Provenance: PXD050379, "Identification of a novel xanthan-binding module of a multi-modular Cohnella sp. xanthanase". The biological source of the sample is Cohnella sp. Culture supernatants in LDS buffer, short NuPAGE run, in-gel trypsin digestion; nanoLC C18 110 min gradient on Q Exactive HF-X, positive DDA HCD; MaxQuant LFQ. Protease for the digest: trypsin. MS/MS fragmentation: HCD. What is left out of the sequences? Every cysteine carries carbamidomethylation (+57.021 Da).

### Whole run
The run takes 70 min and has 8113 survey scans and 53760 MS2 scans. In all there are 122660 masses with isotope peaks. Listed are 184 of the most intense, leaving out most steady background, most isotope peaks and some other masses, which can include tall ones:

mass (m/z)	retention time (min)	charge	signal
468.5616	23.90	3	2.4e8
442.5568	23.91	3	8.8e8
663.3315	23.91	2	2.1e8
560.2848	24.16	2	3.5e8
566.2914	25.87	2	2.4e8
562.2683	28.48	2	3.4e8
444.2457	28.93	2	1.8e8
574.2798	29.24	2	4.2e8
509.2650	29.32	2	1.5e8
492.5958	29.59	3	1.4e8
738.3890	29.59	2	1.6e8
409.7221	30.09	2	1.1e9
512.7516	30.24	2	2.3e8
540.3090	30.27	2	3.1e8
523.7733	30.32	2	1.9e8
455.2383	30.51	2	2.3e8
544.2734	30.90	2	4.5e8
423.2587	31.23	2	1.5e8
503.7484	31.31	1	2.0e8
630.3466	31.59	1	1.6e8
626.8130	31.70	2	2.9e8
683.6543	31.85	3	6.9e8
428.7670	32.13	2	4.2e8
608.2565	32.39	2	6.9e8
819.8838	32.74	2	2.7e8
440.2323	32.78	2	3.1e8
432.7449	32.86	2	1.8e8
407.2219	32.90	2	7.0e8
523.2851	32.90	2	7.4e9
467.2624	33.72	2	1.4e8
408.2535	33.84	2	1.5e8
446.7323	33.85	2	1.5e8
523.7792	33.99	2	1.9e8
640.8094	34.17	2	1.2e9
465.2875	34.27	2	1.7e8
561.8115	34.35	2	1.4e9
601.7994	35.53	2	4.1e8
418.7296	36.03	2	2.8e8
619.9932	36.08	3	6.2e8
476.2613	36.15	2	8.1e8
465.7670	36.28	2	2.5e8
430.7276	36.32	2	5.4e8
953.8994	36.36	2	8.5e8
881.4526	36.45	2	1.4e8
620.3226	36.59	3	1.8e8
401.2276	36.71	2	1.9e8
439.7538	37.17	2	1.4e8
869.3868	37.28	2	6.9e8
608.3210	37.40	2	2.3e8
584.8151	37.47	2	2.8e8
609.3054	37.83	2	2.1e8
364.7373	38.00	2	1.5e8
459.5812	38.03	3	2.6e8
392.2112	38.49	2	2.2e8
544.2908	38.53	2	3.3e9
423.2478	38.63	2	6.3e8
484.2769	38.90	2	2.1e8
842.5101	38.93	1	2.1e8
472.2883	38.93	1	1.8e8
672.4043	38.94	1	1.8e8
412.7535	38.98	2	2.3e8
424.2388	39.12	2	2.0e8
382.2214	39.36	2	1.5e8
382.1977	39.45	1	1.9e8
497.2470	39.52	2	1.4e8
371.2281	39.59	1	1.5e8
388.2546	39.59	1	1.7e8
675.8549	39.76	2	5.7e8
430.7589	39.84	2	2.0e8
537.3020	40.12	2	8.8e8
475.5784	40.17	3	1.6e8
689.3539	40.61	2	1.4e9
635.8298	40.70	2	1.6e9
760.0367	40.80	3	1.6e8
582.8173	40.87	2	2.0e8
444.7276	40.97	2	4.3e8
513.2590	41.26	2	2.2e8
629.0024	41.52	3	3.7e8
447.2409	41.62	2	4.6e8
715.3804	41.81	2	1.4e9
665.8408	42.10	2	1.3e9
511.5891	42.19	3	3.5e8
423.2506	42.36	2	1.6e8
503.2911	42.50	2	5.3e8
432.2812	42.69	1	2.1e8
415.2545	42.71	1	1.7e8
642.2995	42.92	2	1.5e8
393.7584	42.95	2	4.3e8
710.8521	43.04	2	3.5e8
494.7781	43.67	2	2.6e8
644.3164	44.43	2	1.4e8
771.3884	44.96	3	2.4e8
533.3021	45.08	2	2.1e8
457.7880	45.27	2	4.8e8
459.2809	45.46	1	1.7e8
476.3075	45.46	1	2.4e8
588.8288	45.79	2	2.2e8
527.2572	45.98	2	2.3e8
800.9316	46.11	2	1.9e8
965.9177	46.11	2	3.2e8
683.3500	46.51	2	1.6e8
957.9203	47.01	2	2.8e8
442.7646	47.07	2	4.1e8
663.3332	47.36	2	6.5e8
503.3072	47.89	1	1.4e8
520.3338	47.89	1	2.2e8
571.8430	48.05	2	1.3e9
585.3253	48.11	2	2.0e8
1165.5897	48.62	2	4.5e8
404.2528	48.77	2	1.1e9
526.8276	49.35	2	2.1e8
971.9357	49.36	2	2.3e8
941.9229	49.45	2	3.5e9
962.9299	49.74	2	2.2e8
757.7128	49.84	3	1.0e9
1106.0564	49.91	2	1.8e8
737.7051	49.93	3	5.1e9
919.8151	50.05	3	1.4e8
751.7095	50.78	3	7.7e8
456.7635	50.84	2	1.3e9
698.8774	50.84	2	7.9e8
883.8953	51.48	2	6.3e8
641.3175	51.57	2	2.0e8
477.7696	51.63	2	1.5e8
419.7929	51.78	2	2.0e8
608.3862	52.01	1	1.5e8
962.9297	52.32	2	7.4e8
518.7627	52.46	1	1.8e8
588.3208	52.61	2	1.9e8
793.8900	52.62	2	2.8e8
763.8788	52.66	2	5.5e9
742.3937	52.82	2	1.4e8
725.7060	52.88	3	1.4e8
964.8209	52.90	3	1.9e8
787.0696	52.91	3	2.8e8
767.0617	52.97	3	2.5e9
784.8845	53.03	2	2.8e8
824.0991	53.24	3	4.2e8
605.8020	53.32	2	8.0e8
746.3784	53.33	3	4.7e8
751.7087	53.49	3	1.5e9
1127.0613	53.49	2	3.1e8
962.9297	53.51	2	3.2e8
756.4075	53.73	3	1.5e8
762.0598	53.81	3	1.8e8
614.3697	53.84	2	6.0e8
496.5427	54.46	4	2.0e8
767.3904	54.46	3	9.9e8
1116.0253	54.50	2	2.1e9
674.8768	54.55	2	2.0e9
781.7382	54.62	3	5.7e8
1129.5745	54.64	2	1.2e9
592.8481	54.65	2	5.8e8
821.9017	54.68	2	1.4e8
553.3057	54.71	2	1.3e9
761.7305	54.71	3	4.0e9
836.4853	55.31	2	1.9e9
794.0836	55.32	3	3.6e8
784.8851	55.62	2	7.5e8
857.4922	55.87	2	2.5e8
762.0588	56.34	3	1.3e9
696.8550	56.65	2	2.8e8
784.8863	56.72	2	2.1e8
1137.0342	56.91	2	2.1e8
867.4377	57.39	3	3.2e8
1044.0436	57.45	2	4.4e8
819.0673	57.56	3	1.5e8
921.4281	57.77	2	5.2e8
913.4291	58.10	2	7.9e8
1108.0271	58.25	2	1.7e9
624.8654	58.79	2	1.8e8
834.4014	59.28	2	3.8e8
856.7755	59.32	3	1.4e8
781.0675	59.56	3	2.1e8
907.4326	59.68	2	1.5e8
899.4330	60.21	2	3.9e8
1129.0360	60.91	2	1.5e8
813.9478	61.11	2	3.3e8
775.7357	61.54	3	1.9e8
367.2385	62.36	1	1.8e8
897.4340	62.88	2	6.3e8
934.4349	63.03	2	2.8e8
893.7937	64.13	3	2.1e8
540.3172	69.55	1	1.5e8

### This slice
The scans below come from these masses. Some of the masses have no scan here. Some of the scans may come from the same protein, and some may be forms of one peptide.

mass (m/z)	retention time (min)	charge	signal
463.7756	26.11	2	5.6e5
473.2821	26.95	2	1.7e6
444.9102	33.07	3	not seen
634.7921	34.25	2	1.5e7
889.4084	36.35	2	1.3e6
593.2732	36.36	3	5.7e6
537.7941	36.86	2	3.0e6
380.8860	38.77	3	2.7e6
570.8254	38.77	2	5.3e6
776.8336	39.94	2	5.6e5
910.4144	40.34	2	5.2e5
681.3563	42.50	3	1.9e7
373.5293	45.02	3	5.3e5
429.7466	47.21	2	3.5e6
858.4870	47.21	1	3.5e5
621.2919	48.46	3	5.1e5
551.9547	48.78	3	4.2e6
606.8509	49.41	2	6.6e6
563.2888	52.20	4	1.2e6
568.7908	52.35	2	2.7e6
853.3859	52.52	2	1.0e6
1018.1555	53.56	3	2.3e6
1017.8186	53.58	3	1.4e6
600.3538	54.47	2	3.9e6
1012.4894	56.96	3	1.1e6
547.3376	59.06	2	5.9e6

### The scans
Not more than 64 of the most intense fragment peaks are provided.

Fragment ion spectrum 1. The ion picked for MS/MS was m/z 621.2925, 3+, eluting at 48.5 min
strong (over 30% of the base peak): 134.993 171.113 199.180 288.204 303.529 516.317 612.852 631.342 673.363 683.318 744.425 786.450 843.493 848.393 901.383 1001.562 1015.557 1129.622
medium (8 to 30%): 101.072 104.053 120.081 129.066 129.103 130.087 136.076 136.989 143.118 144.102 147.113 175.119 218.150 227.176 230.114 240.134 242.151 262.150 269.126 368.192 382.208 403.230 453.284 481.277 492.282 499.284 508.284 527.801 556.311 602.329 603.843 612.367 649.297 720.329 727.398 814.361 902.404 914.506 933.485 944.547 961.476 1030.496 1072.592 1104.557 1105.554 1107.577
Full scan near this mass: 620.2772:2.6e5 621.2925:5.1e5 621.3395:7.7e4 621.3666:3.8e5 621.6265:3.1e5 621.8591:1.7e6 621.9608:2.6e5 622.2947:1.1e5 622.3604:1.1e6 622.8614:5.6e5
Possible peptides:
- RED[Methyl]SFAAGLSMGGYGAMK (prob. 30%)
- RE[Methyl]DSFAAGLSMGGYGAMK (prob. 5%)
Localization is not certain.
From: Alpha/beta hydrolase family protein (KB449_20020, A0ABT6TLY1, Cohnella hashimotonis), if the peptide is right
Fragment annotation for the leading candidate: y1 147.113; y7 683.318; y8 814.361; y9 901.383; b5 649.297; b6 720.329; b8 848.393; b9 961.476; y1-18 129.103; y1-17 130.087; b2-17 269.126; b10-18 1030.496; a9 933.485; immonium M 104.053; immonium F 120.081; immonium Y 136.076

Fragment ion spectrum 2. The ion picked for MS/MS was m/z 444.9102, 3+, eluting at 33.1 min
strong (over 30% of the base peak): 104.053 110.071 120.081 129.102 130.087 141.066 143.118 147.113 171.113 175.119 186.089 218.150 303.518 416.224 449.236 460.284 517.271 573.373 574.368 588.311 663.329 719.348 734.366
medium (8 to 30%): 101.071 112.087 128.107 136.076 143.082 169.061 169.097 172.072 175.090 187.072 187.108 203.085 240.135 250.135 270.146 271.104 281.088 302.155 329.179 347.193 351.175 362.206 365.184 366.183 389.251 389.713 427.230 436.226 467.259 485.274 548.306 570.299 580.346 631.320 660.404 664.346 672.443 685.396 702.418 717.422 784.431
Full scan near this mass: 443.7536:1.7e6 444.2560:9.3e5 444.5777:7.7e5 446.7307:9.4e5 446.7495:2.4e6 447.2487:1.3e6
Possible peptides:
- EKGVAIADVSGTGK selected as M+1 (prob. 99%)
From: Dihydrolipoamide acetyltransferase component of pyruvate dehydrogenase complex (KB449_11990, A0ABT6TGI3, Cohnella hashimotonis)
Fragment annotation: y1 147.113; y4 362.206; y5 449.236; y6 548.306; y7 663.329; y8 734.366; b5 485.274; b8 784.431; y1-18 129.102; y1-17 130.087; y2-17 187.108; b2-18 240.135; b5-18 467.259; b6-18 580.346

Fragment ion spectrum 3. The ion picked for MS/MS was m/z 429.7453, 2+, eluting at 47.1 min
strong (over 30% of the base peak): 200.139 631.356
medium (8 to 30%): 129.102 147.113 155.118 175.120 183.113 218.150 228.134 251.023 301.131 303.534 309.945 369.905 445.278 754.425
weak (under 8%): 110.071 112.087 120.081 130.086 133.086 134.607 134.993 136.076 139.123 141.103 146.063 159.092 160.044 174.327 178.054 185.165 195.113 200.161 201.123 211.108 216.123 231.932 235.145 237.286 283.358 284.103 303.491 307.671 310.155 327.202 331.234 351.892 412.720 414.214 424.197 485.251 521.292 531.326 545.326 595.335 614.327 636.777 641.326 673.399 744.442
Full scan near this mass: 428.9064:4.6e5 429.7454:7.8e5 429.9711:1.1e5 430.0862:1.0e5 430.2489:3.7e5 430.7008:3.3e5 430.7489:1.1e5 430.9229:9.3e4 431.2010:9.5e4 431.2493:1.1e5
Possible peptides:
- NIWNIAK (prob. 99%)
From: Dihydrolipoamide acetyltransferase component of pyruvate dehydrogenase complex (KB449_11990, A0ABT6TGI3, Cohnella hashimotonis)
Fragment annotation: y1 147.113; y2 218.150; y3 331.234; y4 445.278; y5 631.356; y6 744.442; b2 228.134; b3 414.214; y1-18 129.102; y1-17 130.086; y2-17 201.123; y5-17 614.327; y5-17^2 307.671; b2-17 211.108; a2 200.139; internal WN 301.131; internal WNIA 485.251; immonium W 159.092

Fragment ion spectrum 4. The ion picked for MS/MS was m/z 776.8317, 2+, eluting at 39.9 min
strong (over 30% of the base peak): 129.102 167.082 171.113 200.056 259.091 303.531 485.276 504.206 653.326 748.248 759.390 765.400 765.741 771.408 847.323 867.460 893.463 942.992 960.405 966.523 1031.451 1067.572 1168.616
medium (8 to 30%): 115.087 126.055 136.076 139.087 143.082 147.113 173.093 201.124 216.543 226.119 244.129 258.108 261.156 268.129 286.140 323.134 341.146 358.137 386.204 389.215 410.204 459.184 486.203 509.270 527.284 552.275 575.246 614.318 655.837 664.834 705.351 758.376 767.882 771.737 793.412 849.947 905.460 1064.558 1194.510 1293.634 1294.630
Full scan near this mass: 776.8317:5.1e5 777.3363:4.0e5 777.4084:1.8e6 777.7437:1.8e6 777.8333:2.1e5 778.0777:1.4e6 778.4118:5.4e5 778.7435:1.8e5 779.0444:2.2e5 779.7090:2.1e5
Possible peptides:
- EAGTYAIVCETHSD (prob. 99%)
From: Cupredoxin domain-containing protein (KB449_21580, A0ABT6TL42, Cohnella hashimotonis)
Fragment annotation: y3 358.137; y4 459.184; y6 748.248; y7 847.323; y8 960.405; y9 1031.451; y10 1194.510; b3 258.108; b4-18 341.146; b5-18 504.206; b6-18 575.246; a2 173.093; immonium Y 136.076

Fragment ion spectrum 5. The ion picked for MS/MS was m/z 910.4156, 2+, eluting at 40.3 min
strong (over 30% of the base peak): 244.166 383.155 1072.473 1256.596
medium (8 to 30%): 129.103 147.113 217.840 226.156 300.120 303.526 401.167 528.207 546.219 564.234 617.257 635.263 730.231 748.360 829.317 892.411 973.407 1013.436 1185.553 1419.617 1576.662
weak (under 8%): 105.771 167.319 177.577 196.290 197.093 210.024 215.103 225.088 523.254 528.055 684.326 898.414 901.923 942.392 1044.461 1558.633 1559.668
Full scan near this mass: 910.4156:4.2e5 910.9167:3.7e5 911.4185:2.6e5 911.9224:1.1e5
Possible peptides:
- [Acetyl]-EAGTYAIVCETHSDPK (prob. 85%)
From: Cupredoxin domain-containing protein (KB449_21580, A0ABT6TL42, Cohnella hashimotonis)
Fragment annotation: y1 147.113; y2 244.166; y6 684.326; y8 973.407; y9 1072.473; y10 1185.553; y11 1256.596; b3 300.120; b4 401.167; b5 564.234; b6 635.263; b7 748.360; b14 1576.662; y1-18 129.103; y2-18 226.156; b2-18 225.088; b4-18 383.155; b5-18 546.219; b6-18 617.257; b14-18 1558.633; a2 215.103

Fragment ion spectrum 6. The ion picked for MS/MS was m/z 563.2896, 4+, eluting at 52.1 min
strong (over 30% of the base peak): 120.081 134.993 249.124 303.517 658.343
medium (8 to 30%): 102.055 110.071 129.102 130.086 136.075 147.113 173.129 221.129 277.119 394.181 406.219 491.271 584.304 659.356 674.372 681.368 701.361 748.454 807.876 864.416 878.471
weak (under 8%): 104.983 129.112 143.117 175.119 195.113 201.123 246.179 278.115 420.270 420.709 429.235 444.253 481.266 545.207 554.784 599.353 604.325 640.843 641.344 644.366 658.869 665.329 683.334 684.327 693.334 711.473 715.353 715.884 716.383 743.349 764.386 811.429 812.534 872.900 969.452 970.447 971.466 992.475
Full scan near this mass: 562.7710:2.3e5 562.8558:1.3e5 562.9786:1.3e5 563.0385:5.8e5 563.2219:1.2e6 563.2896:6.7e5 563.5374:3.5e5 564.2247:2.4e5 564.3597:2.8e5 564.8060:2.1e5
Possible peptides:
- FEYRFPELGEGLHEGEIVK selected as M+1 (prob. 99%)
From: Dihydrolipoamide acetyltransferase component of pyruvate dehydrogenase complex (KB449_11990, A0ABT6TGI3, Cohnella hashimotonis)
Fragment annotation: y1 147.113; y2 246.179; y6 674.372; y7 811.429; y7^2 406.219; y9^2 491.271; y11^2 584.304; y12^2 640.843; y17^3 658.343; y18^3 701.361; b2 277.119; b5 743.349; b6^2 420.709; b7 969.452; y1-18 129.102; y1-17 130.086; b15-17^2 872.900; a2 249.124; a5 715.353; immonium E 102.055; immonium H 110.071; immonium F 120.081; immonium R 129.112; immonium Y 136.075; y12^2 13C 641.344; b7 13C 970.447

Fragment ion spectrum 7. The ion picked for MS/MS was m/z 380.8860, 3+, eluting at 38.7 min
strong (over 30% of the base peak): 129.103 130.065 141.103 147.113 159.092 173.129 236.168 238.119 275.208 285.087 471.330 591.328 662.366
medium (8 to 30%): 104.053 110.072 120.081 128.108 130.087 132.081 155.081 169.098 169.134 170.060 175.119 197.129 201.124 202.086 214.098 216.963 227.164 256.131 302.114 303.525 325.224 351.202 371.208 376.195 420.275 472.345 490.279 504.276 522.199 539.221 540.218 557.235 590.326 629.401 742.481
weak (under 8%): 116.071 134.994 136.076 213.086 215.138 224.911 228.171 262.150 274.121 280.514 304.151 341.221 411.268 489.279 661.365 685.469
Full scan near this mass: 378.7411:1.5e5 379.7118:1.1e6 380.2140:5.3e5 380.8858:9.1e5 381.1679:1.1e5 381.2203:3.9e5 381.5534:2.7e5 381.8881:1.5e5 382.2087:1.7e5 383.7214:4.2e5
Possible peptides:
- WDPGTIPVKK (prob. 99%)
From: Cupredoxin domain-containing protein (KB449_21580, A0ABT6TL42, Cohnella hashimotonis)
Fragment annotation: y1 147.113; y2 275.208; y4 471.330; y4^2 236.168; y6 685.469; y7 742.481; y8^2 420.275; y8^3 280.514; b2 302.114; b5 557.235; y1-18 129.103; y1-17 130.087; y8-18^2 411.268; b5-18 539.221; a2 274.121; internal PGT-18 238.119; internal PGT 256.131; internal PVK 325.224; immonium W 159.092

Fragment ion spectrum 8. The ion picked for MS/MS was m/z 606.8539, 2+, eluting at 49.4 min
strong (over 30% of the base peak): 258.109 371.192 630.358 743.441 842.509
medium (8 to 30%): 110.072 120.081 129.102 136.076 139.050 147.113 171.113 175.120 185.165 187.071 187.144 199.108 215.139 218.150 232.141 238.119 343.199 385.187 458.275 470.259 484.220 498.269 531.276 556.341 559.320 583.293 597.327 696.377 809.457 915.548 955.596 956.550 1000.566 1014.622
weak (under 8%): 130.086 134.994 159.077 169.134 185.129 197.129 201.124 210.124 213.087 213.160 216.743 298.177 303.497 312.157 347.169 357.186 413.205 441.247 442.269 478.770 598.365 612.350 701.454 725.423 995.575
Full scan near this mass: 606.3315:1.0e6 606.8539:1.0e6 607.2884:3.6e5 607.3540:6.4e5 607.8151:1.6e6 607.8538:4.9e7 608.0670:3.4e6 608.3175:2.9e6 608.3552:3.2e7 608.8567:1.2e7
Possible peptides:
- DAALVLATPSVR (prob. 99%)
From: Dihydrolipoamide acetyltransferase component of pyruvate dehydrogenase complex (KB449_11990, A0ABT6TGI3, Cohnella hashimotonis)
Fragment annotation: y1 175.120; y4 458.275; y5 559.320; y6 630.358; y7 743.441; y8 842.509; y9 955.596; b2 187.071; b3 258.109; b4 371.192; b5 470.259; y4-17 441.247; y6-18 612.350; a2 159.077; a4 343.199; a5 442.269; internal TP-28 171.113; internal AL 185.129; internal LV-28 185.165; internal TP 199.108; internal LV 213.160

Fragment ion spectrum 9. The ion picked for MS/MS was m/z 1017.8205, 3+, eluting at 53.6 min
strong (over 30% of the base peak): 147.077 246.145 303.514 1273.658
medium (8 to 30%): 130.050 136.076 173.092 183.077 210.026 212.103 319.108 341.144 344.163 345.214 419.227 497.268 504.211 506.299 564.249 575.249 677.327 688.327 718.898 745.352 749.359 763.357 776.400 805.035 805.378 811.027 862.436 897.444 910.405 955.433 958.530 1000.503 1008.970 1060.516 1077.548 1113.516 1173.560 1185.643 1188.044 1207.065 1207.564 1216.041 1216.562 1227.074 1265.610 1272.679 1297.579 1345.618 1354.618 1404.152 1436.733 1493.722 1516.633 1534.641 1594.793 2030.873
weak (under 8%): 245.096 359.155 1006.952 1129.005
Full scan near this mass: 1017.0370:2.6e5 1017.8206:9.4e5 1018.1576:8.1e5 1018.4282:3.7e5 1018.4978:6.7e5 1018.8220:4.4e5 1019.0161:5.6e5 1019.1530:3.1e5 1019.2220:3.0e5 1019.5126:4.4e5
Possible peptides:
- EAGTYAIVCETHSDPKDGVPM[Oxidation]VGYLVVQ (prob. 90%)
From: Cupredoxin domain-containing protein (KB449_21580, A0ABT6TL42, Cohnella hashimotonis)
Fragment annotation: y1 147.077; y2 246.145; y3 345.214; y21^2 1173.560; y23^2 1265.610; b4 359.155; b14 1534.641; b19 2030.873; b23^2 1216.041; b24^2 1297.579; y1-17 130.050; b2-18 183.077; b4-18 341.144; b5-18 504.211; b6-18 575.249; b7-18 688.327; b14-18 1516.633; b19-18^2 1006.952; b21-18^2 1129.005; b25-17^2 1345.618; a2 173.092; internal PM[Oxidation] 245.096; internal VPM[Oxidation] 344.163; internal PKDGV 497.268; internal PM[Oxidation]VGY 564.249; internal PM[Oxidation]VGYL 677.327; immonium Y 136.076

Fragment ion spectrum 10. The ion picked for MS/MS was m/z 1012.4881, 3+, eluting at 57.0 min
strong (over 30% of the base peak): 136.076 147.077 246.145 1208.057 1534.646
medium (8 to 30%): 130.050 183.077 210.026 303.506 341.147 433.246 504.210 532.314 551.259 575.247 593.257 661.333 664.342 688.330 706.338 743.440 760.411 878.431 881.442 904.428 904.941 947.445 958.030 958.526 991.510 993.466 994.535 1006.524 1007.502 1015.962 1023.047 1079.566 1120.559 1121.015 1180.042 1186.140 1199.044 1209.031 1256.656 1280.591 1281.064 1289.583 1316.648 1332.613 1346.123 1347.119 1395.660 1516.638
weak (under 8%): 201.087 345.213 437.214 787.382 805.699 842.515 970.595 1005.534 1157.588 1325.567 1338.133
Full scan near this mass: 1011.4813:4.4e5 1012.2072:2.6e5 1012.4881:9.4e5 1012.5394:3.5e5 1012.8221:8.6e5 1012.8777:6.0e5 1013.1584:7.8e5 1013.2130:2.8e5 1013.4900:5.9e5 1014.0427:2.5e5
Compared with scan 9, the neutral mass is about 16.00 Da lighter. Recurring here: that scan's b14, y1, y2 and y3. Moved by the same mass, divided by the ion's charge: scan 9's b23^2 to 1208.057, b24^2 to 1289.583.
Possible peptides:
- EAGTYAIVCETHSDPKDGVPMVGYLVVQ (prob. 90%)
From: Cupredoxin domain-containing protein (KB449_21580, A0ABT6TL42, Cohnella hashimotonis)
Fragment annotation: y1 147.077; y2 246.145; y3 345.213; b2 201.087; b6 593.257; b7 706.338; b14 1534.646; b19^2 1015.962; b23^2 1208.057; b24^2 1289.583; b25^2 1346.123; b26^2 1395.660; y1-17 130.050; b2-18 183.077; b4-18 341.147; b5-18 504.210; b6-18 575.247; b7-18 688.330; b14-18 1516.638; b23-18^2 1199.044; b24-17^2 1281.064; internal VGYL 433.246; internal PMVGYL 661.333; immonium Y 136.076

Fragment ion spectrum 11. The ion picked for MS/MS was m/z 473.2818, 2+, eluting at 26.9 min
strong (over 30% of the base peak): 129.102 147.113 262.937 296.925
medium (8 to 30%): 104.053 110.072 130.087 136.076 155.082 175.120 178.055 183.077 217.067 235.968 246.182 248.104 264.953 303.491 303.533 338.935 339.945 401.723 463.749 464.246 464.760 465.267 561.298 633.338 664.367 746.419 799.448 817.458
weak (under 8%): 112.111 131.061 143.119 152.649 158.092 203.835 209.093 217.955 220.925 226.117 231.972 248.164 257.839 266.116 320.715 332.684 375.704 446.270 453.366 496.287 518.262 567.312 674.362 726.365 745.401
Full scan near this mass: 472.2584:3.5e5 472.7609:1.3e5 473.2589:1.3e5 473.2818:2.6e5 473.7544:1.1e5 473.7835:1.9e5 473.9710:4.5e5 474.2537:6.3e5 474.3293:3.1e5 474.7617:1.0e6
Possible peptides:
- KAIANAMVK (prob. 99%)
From: Dihydrolipoamide acetyltransferase component of pyruvate dehydrogenase complex (KB449_11990, A0ABT6TGI3, Cohnella hashimotonis)
Fragment annotation: y1 147.113; y2 246.182; y6 633.338; y7 746.419; y8 817.458; b8 799.448; y1-18 129.102; y1-17 130.087; immonium M 104.053

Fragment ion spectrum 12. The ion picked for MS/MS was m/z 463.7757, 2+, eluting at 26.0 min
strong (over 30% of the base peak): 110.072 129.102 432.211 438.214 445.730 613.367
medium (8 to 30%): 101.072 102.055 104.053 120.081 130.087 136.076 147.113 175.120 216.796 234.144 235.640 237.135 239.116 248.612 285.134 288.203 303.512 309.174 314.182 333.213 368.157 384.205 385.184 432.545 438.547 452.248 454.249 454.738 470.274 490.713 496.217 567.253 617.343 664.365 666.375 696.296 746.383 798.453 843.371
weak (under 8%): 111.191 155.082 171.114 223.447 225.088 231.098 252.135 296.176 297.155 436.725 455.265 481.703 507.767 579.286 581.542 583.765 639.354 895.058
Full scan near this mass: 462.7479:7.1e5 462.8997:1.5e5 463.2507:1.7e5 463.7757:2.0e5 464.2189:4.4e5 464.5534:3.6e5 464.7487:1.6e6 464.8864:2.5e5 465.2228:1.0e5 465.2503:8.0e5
Possible peptides:
- KGQPVELR (prob. 90%)
From: Cupredoxin domain-containing protein (KB449_21580, A0ABT6TL42, Cohnella hashimotonis)
Fragment annotation: y1 175.120; y2 288.203; y5 613.367; y7 798.453; b3 314.182; b6 639.354; b3-18 296.176; b3-17 297.155; parent-17^2 455.265; immonium Q 101.072; immonium E 102.055

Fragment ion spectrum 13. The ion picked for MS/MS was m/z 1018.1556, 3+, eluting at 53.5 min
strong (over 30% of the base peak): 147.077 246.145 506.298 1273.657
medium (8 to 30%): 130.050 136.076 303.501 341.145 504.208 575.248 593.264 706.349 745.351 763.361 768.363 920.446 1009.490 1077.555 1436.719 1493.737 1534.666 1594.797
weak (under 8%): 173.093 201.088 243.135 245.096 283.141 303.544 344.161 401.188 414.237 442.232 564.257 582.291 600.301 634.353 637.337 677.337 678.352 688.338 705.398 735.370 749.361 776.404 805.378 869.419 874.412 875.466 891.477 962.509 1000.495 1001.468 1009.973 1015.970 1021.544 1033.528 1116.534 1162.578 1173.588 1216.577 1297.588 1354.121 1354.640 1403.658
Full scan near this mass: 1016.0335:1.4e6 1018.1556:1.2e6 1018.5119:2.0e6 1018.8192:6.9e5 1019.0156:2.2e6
Possible peptides:
- EAGTYAIVCETHSDPKDGVPM[Oxidation]VGYLVVQ selected as M+1 (prob. 85%)
From: Cupredoxin domain-containing protein (KB449_21580, A0ABT6TL42, Cohnella hashimotonis)
Fragment annotation: y1 147.077; y2 246.145; y9 1021.544; y21^2 1173.588; b2 201.088; b6 593.264; b7 706.349; b14 1534.666; b19^2 1015.970; b24^2 1297.588; b25^2 1354.121; b26^2 1403.658; y1-17 130.050; y17-17^2 920.446; b4-18 341.145; b5-18 504.208; b6-18 575.248; b7-18 688.338; a2 173.093; a7 678.352; internal GVPM[Oxidation] 401.188; internal PM[Oxidation]VGYL 677.337; immonium Y 136.076

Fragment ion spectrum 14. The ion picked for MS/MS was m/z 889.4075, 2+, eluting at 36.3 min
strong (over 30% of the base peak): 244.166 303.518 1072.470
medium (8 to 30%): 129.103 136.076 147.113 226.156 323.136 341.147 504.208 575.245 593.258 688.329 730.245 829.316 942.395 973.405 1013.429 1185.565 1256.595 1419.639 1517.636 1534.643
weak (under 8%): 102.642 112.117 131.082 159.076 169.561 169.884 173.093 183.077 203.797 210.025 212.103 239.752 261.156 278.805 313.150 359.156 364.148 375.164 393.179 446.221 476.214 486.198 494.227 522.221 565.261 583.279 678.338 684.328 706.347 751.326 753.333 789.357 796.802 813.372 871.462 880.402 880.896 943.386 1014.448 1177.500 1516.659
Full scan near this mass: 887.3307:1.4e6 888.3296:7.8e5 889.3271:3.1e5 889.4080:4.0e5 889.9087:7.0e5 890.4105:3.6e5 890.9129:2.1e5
Relative to scan 5, this peptide measures about 42.02 Da lighter. Shared peaks include scan 5's y1, y2, y6, y8, y9, y10 and y11. Shifted by that mass: scan 5's b4 to 359.156, b5 to 522.221, b6 to 593.258, b7 to 706.347, b14 to 1534.643.
Possible peptides:
- EAGTYAIVCETHSDPK (prob. 99%)
From: Cupredoxin domain-containing protein (KB449_21580, A0ABT6TL42, Cohnella hashimotonis)
Fragment annotation: y1 147.113; y2 244.166; y4 446.221; y5 583.279; y6 684.328; y7 813.372; y8 973.405; y9 1072.470; y10 1185.565; y11 1256.595; y14^2 789.357; b4 359.156; b5 522.221; b6 593.258; b7 706.347; b13 1419.639; b14 1534.643; y1-18 129.103; y2-18 226.156; b2-18 183.077; b4-18 341.147; b5-18 504.208; b6-18 575.245; b7-18 688.329; b11-18 1177.500; b14-18 1516.659; a2 173.093; a5 494.227; a6 565.261; parent-18^2 880.402; parent-17^2 880.896; internal GT-28 131.082; internal GT 159.076; internal AGTY 393.179; immonium Y 136.076

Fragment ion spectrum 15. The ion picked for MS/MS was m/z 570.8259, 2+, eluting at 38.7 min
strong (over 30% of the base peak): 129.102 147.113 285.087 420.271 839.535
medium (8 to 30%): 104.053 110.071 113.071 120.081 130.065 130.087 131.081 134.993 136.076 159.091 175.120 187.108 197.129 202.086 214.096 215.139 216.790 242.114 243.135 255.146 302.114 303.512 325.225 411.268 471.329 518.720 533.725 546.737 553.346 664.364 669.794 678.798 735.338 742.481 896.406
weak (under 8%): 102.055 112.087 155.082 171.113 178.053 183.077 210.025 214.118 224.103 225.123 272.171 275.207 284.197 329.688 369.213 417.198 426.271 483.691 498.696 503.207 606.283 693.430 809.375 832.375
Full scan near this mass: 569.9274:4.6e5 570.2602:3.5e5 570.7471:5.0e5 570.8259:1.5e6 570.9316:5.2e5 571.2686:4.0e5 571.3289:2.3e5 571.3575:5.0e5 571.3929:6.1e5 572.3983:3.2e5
Same neutral mass as scan 7, at another charge and at about the same time. The peaks in common include scan 7's b2, y1, y2, y4, y7 and y8^2.
Possible peptides:
- WDPGTIPVKK (prob. 99%)
From: Cupredoxin domain-containing protein (KB449_21580, A0ABT6TL42, Cohnella hashimotonis)
Fragment annotation: y1 147.113; y2 275.207; y4 471.329; y7 742.481; y8 839.535; y8^2 420.271; b2 302.114; y1-18 129.102; y1-17 130.087; y5-17^2 284.197; y8-18^2 411.268; internal PVK 325.225; internal PGTI 369.213; immonium W 159.091

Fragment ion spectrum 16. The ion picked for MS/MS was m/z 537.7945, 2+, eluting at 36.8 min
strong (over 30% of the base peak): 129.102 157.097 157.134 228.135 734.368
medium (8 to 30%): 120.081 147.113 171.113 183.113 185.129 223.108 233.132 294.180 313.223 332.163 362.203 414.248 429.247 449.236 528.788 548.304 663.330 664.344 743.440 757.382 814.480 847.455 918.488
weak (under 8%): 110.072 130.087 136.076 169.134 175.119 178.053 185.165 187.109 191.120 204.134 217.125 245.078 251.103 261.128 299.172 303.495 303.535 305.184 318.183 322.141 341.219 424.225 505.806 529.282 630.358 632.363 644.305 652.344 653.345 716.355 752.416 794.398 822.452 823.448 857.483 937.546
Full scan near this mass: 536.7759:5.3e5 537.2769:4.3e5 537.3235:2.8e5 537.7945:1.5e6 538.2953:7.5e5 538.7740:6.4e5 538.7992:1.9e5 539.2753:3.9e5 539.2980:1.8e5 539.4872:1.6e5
Possible peptides:
- GVAIADVSGTGK (prob. 99%)
From: Dihydrolipoamide acetyltransferase component of pyruvate dehydrogenase complex (KB449_11990, A0ABT6TGI3, Cohnella hashimotonis)
Fragment annotation: y1 147.113; y2 204.134; y3 305.184; y4 362.203; y5 449.236; y6 548.304; y7 663.330; y8 734.368; y9 847.455; y10 918.488; b2 157.097; b3 228.135; b4 341.219; y1-17 130.087; y2-17 187.109; y8-18 716.355; a2 129.102; a4 313.223; parent-18^2 528.788; parent-17^2 529.282; internal AI-28 157.134; internal VA 171.113; internal AI 185.129

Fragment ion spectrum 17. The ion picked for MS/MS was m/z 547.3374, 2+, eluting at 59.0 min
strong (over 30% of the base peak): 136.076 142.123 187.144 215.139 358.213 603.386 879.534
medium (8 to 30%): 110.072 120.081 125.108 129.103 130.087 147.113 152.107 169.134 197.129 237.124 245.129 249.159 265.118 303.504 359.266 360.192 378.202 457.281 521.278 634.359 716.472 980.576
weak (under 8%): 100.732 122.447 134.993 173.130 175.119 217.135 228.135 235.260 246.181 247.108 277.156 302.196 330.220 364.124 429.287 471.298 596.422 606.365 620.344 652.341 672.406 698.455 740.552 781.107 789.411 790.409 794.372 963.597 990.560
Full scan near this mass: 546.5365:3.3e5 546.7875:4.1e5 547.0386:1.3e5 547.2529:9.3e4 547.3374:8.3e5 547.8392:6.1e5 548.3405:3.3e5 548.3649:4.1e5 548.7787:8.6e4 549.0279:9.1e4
Possible peptides:
- LTYLPFIVK (prob. 99%)
From: Dihydrolipoamide acetyltransferase component of pyruvate dehydrogenase complex (KB449_11990, A0ABT6TGI3, Cohnella hashimotonis)
Fragment annotation: y1 147.113; y2 246.181; y3 359.266; y5 603.386; y5^2 302.196; y6 716.472; y7 879.534; y8 980.576; b2 215.139; b3 378.202; y1-18 129.103; y1-17 130.087; b2-18 197.129; b3-18 360.192; a2 187.144; internal PF-28 217.135; internal TY-28 237.124; internal PF 245.129; internal TY-18 247.108; internal YL-28 249.159; internal TY 265.118; internal YL 277.156; internal LPF 358.213; internal PFIV 457.281; internal LPFI 471.298; internal YLPF 521.278; immonium F 120.081; immonium Y 136.076

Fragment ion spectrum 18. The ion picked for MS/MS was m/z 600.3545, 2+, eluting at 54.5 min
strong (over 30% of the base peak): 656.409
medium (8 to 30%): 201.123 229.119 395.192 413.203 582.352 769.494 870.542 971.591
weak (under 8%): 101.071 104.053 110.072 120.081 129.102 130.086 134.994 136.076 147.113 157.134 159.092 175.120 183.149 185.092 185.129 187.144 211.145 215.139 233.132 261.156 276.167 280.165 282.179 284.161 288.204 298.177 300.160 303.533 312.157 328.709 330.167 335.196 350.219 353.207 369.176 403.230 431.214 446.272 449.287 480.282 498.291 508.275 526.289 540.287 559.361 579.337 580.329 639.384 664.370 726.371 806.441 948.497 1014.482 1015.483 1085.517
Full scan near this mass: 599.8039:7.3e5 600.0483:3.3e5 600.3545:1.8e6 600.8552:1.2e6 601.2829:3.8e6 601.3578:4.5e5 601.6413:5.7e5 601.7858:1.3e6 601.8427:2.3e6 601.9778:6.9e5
Possible peptides:
- DLTTIPLAVTR (prob. 99%)
From: Carbohydrate ABC transporter permease (KB449_26645, A0ABT6TNX7, Cohnella hashimotonis)
Fragment annotation: y1 175.120; y2 276.167; y4 446.272; y5 559.361; y6 656.409; y6^2 328.709; y7 769.494; y8 870.542; y9 971.591; b2 229.119; b3 330.167; b4 431.214; y6-17 639.384; b3-18 312.157; b4-18 413.203; b5-18 526.289; a2 201.123; internal LA-28 157.134; internal IP-28 183.149; internal LA 185.129; internal LT-28 187.144; internal IP 211.145; internal LT 215.139; internal PLA 282.179

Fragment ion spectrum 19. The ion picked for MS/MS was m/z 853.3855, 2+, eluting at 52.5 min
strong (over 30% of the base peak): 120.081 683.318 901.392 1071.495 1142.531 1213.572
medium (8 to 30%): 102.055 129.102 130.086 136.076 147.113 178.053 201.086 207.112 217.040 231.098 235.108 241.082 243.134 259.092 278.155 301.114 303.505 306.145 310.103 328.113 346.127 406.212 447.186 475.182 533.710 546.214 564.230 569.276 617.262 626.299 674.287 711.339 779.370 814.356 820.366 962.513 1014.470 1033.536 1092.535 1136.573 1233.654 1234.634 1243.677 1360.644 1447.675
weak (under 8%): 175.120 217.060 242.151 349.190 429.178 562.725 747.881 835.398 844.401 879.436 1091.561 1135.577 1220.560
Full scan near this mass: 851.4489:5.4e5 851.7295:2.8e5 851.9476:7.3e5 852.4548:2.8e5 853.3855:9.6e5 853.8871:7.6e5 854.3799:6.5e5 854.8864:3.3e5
Possible peptides:
- ED[Methyl]SFAAGLSMGGYGAMK (prob. 55%)
- E[Methyl]DSFAAGLSMGGYGAMK (prob. 30%)
Localization is not certain.
From: Alpha/beta hydrolase family protein (KB449_20020, A0ABT6TLY1, Cohnella hashimotonis)
Fragment annotation for the leading candidate: y1 147.113; y2 278.155; y3 349.190; y4 406.212; y5 569.276; y6 626.299; y7 683.318; y8 814.356; y9 901.392; y10 1014.470; y11 1071.495; y12 1142.531; y13 1213.572; y14 1360.644; y15 1447.675; b2 259.092; b3 346.127; b5 564.230; y1-18 129.102; y1-17 130.086; b2-18 241.082; b3-18 328.113; b4-18 475.182; b5-18 546.214; b6-18 617.262; a1 102.055; a2 231.098; internal SF-28 207.112; internal SF 235.108; internal AGL 242.151; internal SFA 306.145; immonium F 120.081; immonium Y 136.076

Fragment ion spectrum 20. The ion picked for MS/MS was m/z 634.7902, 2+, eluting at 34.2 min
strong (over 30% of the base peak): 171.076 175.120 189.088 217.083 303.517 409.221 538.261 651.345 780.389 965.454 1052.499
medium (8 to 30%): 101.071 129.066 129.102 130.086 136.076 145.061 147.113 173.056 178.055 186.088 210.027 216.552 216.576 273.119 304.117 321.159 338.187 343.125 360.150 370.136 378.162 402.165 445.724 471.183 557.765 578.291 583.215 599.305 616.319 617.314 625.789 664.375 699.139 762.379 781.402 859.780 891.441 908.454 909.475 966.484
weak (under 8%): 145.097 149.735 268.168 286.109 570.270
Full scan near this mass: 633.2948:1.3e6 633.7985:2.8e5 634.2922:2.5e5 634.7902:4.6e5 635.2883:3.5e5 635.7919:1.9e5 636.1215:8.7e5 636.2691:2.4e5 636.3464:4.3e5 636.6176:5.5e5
Possible peptides:
- TDSGQEIEAYR (prob. 99%)
From: Cupredoxin domain-containing protein (KB449_21580, A0ABT6TL42, Cohnella hashimotonis)
Fragment annotation: y1 175.120; y2 338.187; y3 409.221; y4 538.261; y5 651.345; y6 780.389; y7 908.454; y8 965.454; y9 1052.499; b2 217.083; b3 304.117; y2-17 321.159; y6-18 762.379; y7-18^2 445.724; b3-18 286.109; b4-18 343.125; b5-18 471.183; a2 189.088; parent-18^2 625.789; internal SG 145.061; internal GQ 186.088; internal SGQ 273.119; internal SGQE 402.165; immonium Q 101.071; immonium Y 136.076

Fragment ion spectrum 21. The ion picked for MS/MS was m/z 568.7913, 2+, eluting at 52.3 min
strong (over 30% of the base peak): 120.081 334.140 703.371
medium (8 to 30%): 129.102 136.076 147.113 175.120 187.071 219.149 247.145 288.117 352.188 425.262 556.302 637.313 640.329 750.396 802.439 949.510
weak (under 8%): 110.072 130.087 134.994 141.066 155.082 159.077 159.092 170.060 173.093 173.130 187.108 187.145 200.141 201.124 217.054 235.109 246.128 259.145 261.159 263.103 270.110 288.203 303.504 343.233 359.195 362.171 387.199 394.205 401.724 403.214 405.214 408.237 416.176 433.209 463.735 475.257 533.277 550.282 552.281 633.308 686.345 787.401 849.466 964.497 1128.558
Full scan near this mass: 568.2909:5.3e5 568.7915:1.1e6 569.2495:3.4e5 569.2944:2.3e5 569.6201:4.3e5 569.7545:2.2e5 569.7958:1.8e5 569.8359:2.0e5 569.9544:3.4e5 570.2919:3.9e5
Possible peptides:
- ATDVLSFPMR (prob. 99%)
From: Endoribonuclease YbeY (ybeY, A0ABT6TLD0, Cohnella hashimotonis)
Fragment annotation: y1 175.120; y3 403.214; y4 550.282; y5 637.313; y6 750.396; y7 849.466; y8 964.497; y9^2 533.277; b2 173.093; b3 288.117; b2-18 155.082; b3-18 270.110; immonium F 120.081
Probable co-eluting peptide: ADFVFMHLR (2+), giving b2 187.071; y2 288.203; b3 334.140; y3 425.262; b4 433.209; y4 556.302; y5 703.371; y6 802.439; y7 949.510

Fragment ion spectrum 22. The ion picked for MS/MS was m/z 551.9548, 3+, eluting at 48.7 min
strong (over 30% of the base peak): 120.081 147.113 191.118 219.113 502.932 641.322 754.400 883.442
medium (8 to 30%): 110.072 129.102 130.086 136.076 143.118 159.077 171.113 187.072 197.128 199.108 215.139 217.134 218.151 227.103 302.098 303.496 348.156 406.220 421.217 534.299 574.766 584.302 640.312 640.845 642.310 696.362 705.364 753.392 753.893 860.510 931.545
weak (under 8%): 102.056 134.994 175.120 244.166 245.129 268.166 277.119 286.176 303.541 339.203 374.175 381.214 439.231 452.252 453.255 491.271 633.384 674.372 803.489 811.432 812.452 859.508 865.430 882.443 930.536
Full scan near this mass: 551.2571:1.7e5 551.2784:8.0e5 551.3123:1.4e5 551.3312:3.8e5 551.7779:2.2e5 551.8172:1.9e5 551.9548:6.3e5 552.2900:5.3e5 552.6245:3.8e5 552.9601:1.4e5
Possible peptides:
- FPELGEGLHEGEIVK (prob. 99%)
From: Dihydrolipoamide acetyltransferase component of pyruvate dehydrogenase complex (KB449_11990, A0ABT6TGI3, Cohnella hashimotonis)
Fragment annotation: y1 147.113; y6 674.372; y7 811.432; y7^2 406.220; y9^2 491.271; y11^2 584.302; y12^2 640.845; y13^2 705.364; y14^2 753.893; y14^3 502.932; b2 245.129; b3 374.175; y1-18 129.102; y1-17 130.086; y13-18^2 696.362; b11-18^2 574.766; a2 217.134; immonium E 102.056; immonium H 110.072; immonium F 120.081
Probable co-eluting peptide: AFEIGMAYAK (2+), giving y2 218.151; b2 219.113; b3 348.156; y3 381.214; y4 452.252; y6 640.312; y7 753.392; y8 882.443

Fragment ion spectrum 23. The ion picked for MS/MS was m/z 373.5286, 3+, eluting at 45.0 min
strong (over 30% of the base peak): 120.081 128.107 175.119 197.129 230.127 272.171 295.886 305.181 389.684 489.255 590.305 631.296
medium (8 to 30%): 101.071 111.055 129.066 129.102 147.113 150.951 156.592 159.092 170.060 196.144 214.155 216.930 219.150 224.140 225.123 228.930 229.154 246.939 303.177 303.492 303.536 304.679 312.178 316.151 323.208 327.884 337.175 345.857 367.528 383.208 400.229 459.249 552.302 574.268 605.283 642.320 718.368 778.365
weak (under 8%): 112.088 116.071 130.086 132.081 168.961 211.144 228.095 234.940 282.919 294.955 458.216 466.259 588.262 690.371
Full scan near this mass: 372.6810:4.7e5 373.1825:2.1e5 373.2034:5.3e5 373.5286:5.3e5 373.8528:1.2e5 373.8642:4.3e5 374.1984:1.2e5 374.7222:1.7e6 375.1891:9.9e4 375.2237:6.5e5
Possible peptides:
- QLVFGDFHR (prob. 99%)
From: DUF6081 family protein (KB449_16660, A0ABT6TIQ6, Cohnella hashimotonis)
Fragment annotation: y1 175.119; y2 312.178; y2^2 156.592; y3 459.249; y3^2 230.127; y4 574.268; y5 631.296; y5^2 316.151; y6 778.365; y6^2 389.684; b2-18 224.140; b2-17 225.123; b3-18 323.208; b6-18 642.320; a1 101.071; a2 214.155; parent-18^3 367.528; immonium R-17 112.088; immonium F 120.081

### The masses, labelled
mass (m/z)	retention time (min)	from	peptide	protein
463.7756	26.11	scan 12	KGQPVELR	Cupredoxin domain-containing protein (A0ABT6TL42)
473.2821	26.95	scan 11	KAIANAMVK	Dihydrolipoamide acetyltransferase component of pyruvate dehydrogenase complex (A0ABT6TGI3)
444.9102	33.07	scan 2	EKGVAIADVSGTGK selected as M+1	Dihydrolipoamide acetyltransferase component of pyruvate dehydrogenase complex (A0ABT6TGI3)
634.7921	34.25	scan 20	TDSGQEIEAYR	Cupredoxin domain-containing protein (A0ABT6TL42)
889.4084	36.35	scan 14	EAGTYAIVCETHSDPK	Cupredoxin domain-containing protein (A0ABT6TL42)
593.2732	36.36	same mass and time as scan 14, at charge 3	EAGTYAIVCETHSDPK	Cupredoxin domain-containing protein (A0ABT6TL42)
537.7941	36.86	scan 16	GVAIADVSGTGK	Dihydrolipoamide acetyltransferase component of pyruvate dehydrogenase complex (A0ABT6TGI3)
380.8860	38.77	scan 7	WDPGTIPVKK	Cupredoxin domain-containing protein (A0ABT6TL42)
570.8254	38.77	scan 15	WDPGTIPVKK	Cupredoxin domain-containing protein (A0ABT6TL42)
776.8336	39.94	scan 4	EAGTYAIVCETHSD	Cupredoxin domain-containing protein (A0ABT6TL42)
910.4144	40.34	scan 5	[Acetyl]-EAGTYAIVCETHSDPK	Cupredoxin domain-containing protein (A0ABT6TL42)
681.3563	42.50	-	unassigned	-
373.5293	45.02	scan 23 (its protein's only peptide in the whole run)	QLVFGDFHR	DUF6081 family protein (A0ABT6TIQ6) (rests on one peptide)
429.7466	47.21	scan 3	NIWNIAK	Dihydrolipoamide acetyltransferase component of pyruvate dehydrogenase complex (A0ABT6TGI3)
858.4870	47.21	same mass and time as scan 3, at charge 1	NIWNIAK	Dihydrolipoamide acetyltransferase component of pyruvate dehydrogenase complex (A0ABT6TGI3)
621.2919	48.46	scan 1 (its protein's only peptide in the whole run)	RED[Methyl]SFAAGLSMGGYGAMK (only a guess)	Alpha/beta hydrolase family protein (A0ABT6TLY1), if the peptide is right (rests on one peptide)
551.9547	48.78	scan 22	FPELGEGLHEGEIVK	Dihydrolipoamide acetyltransferase component of pyruvate dehydrogenase complex (A0ABT6TGI3)
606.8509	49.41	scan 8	DAALVLATPSVR	Dihydrolipoamide acetyltransferase component of pyruvate dehydrogenase complex (A0ABT6TGI3)
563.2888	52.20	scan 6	FEYRFPELGEGLHEGEIVK selected as M+1	Dihydrolipoamide acetyltransferase component of pyruvate dehydrogenase complex (A0ABT6TGI3)
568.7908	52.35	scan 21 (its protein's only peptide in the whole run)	ATDVLSFPMR	ybeY (rests on one peptide)
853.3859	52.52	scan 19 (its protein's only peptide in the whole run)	ED[Methyl]SFAAGLSMGGYGAMK (site uncertain)	Alpha/beta hydrolase family protein (A0ABT6TLY1) (rests on one peptide)
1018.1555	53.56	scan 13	EAGTYAIVCETHSDPKDGVPM[Oxidation]VGYLVVQ selected as M+1	Cupredoxin domain-containing protein (A0ABT6TL42)
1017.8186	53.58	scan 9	EAGTYAIVCETHSDPKDGVPM[Oxidation]VGYLVVQ	Cupredoxin domain-containing protein (A0ABT6TL42)
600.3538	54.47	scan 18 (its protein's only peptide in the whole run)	DLTTIPLAVTR	Carbohydrate ABC transporter permease (A0ABT6TNX7) (rests on one peptide)
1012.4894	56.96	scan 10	EAGTYAIVCETHSDPKDGVPMVGYLVVQ	Cupredoxin domain-containing protein (A0ABT6TL42)
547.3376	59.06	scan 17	LTYLPFIVK	Dihydrolipoamide acetyltransferase component of pyruvate dehydrogenase complex (A0ABT6TGI3)

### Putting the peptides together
- Scans 2, 3, 6, 8, 11, 16, 17 and 22: 8 peptides of Dihydrolipoamide acetyltransferase component of pyruvate dehydrogenase complex (KB449_11990, A0ABT6TGI3, Cohnella hashimotonis). These scans cover residues 4-22, 142-153, 158-171, 231-239, 276-284 and 337-343 of its 451 residues.
- Scans 4, 5, 7, 9, 10, 12, 13, 14, 15 and 20: 6 peptides of Cupredoxin domain-containing protein (KB449_21580, A0ABT6TL42, Cohnella hashimotonis). These scans cover residues 59-86 and 122-149 of its 149 residues.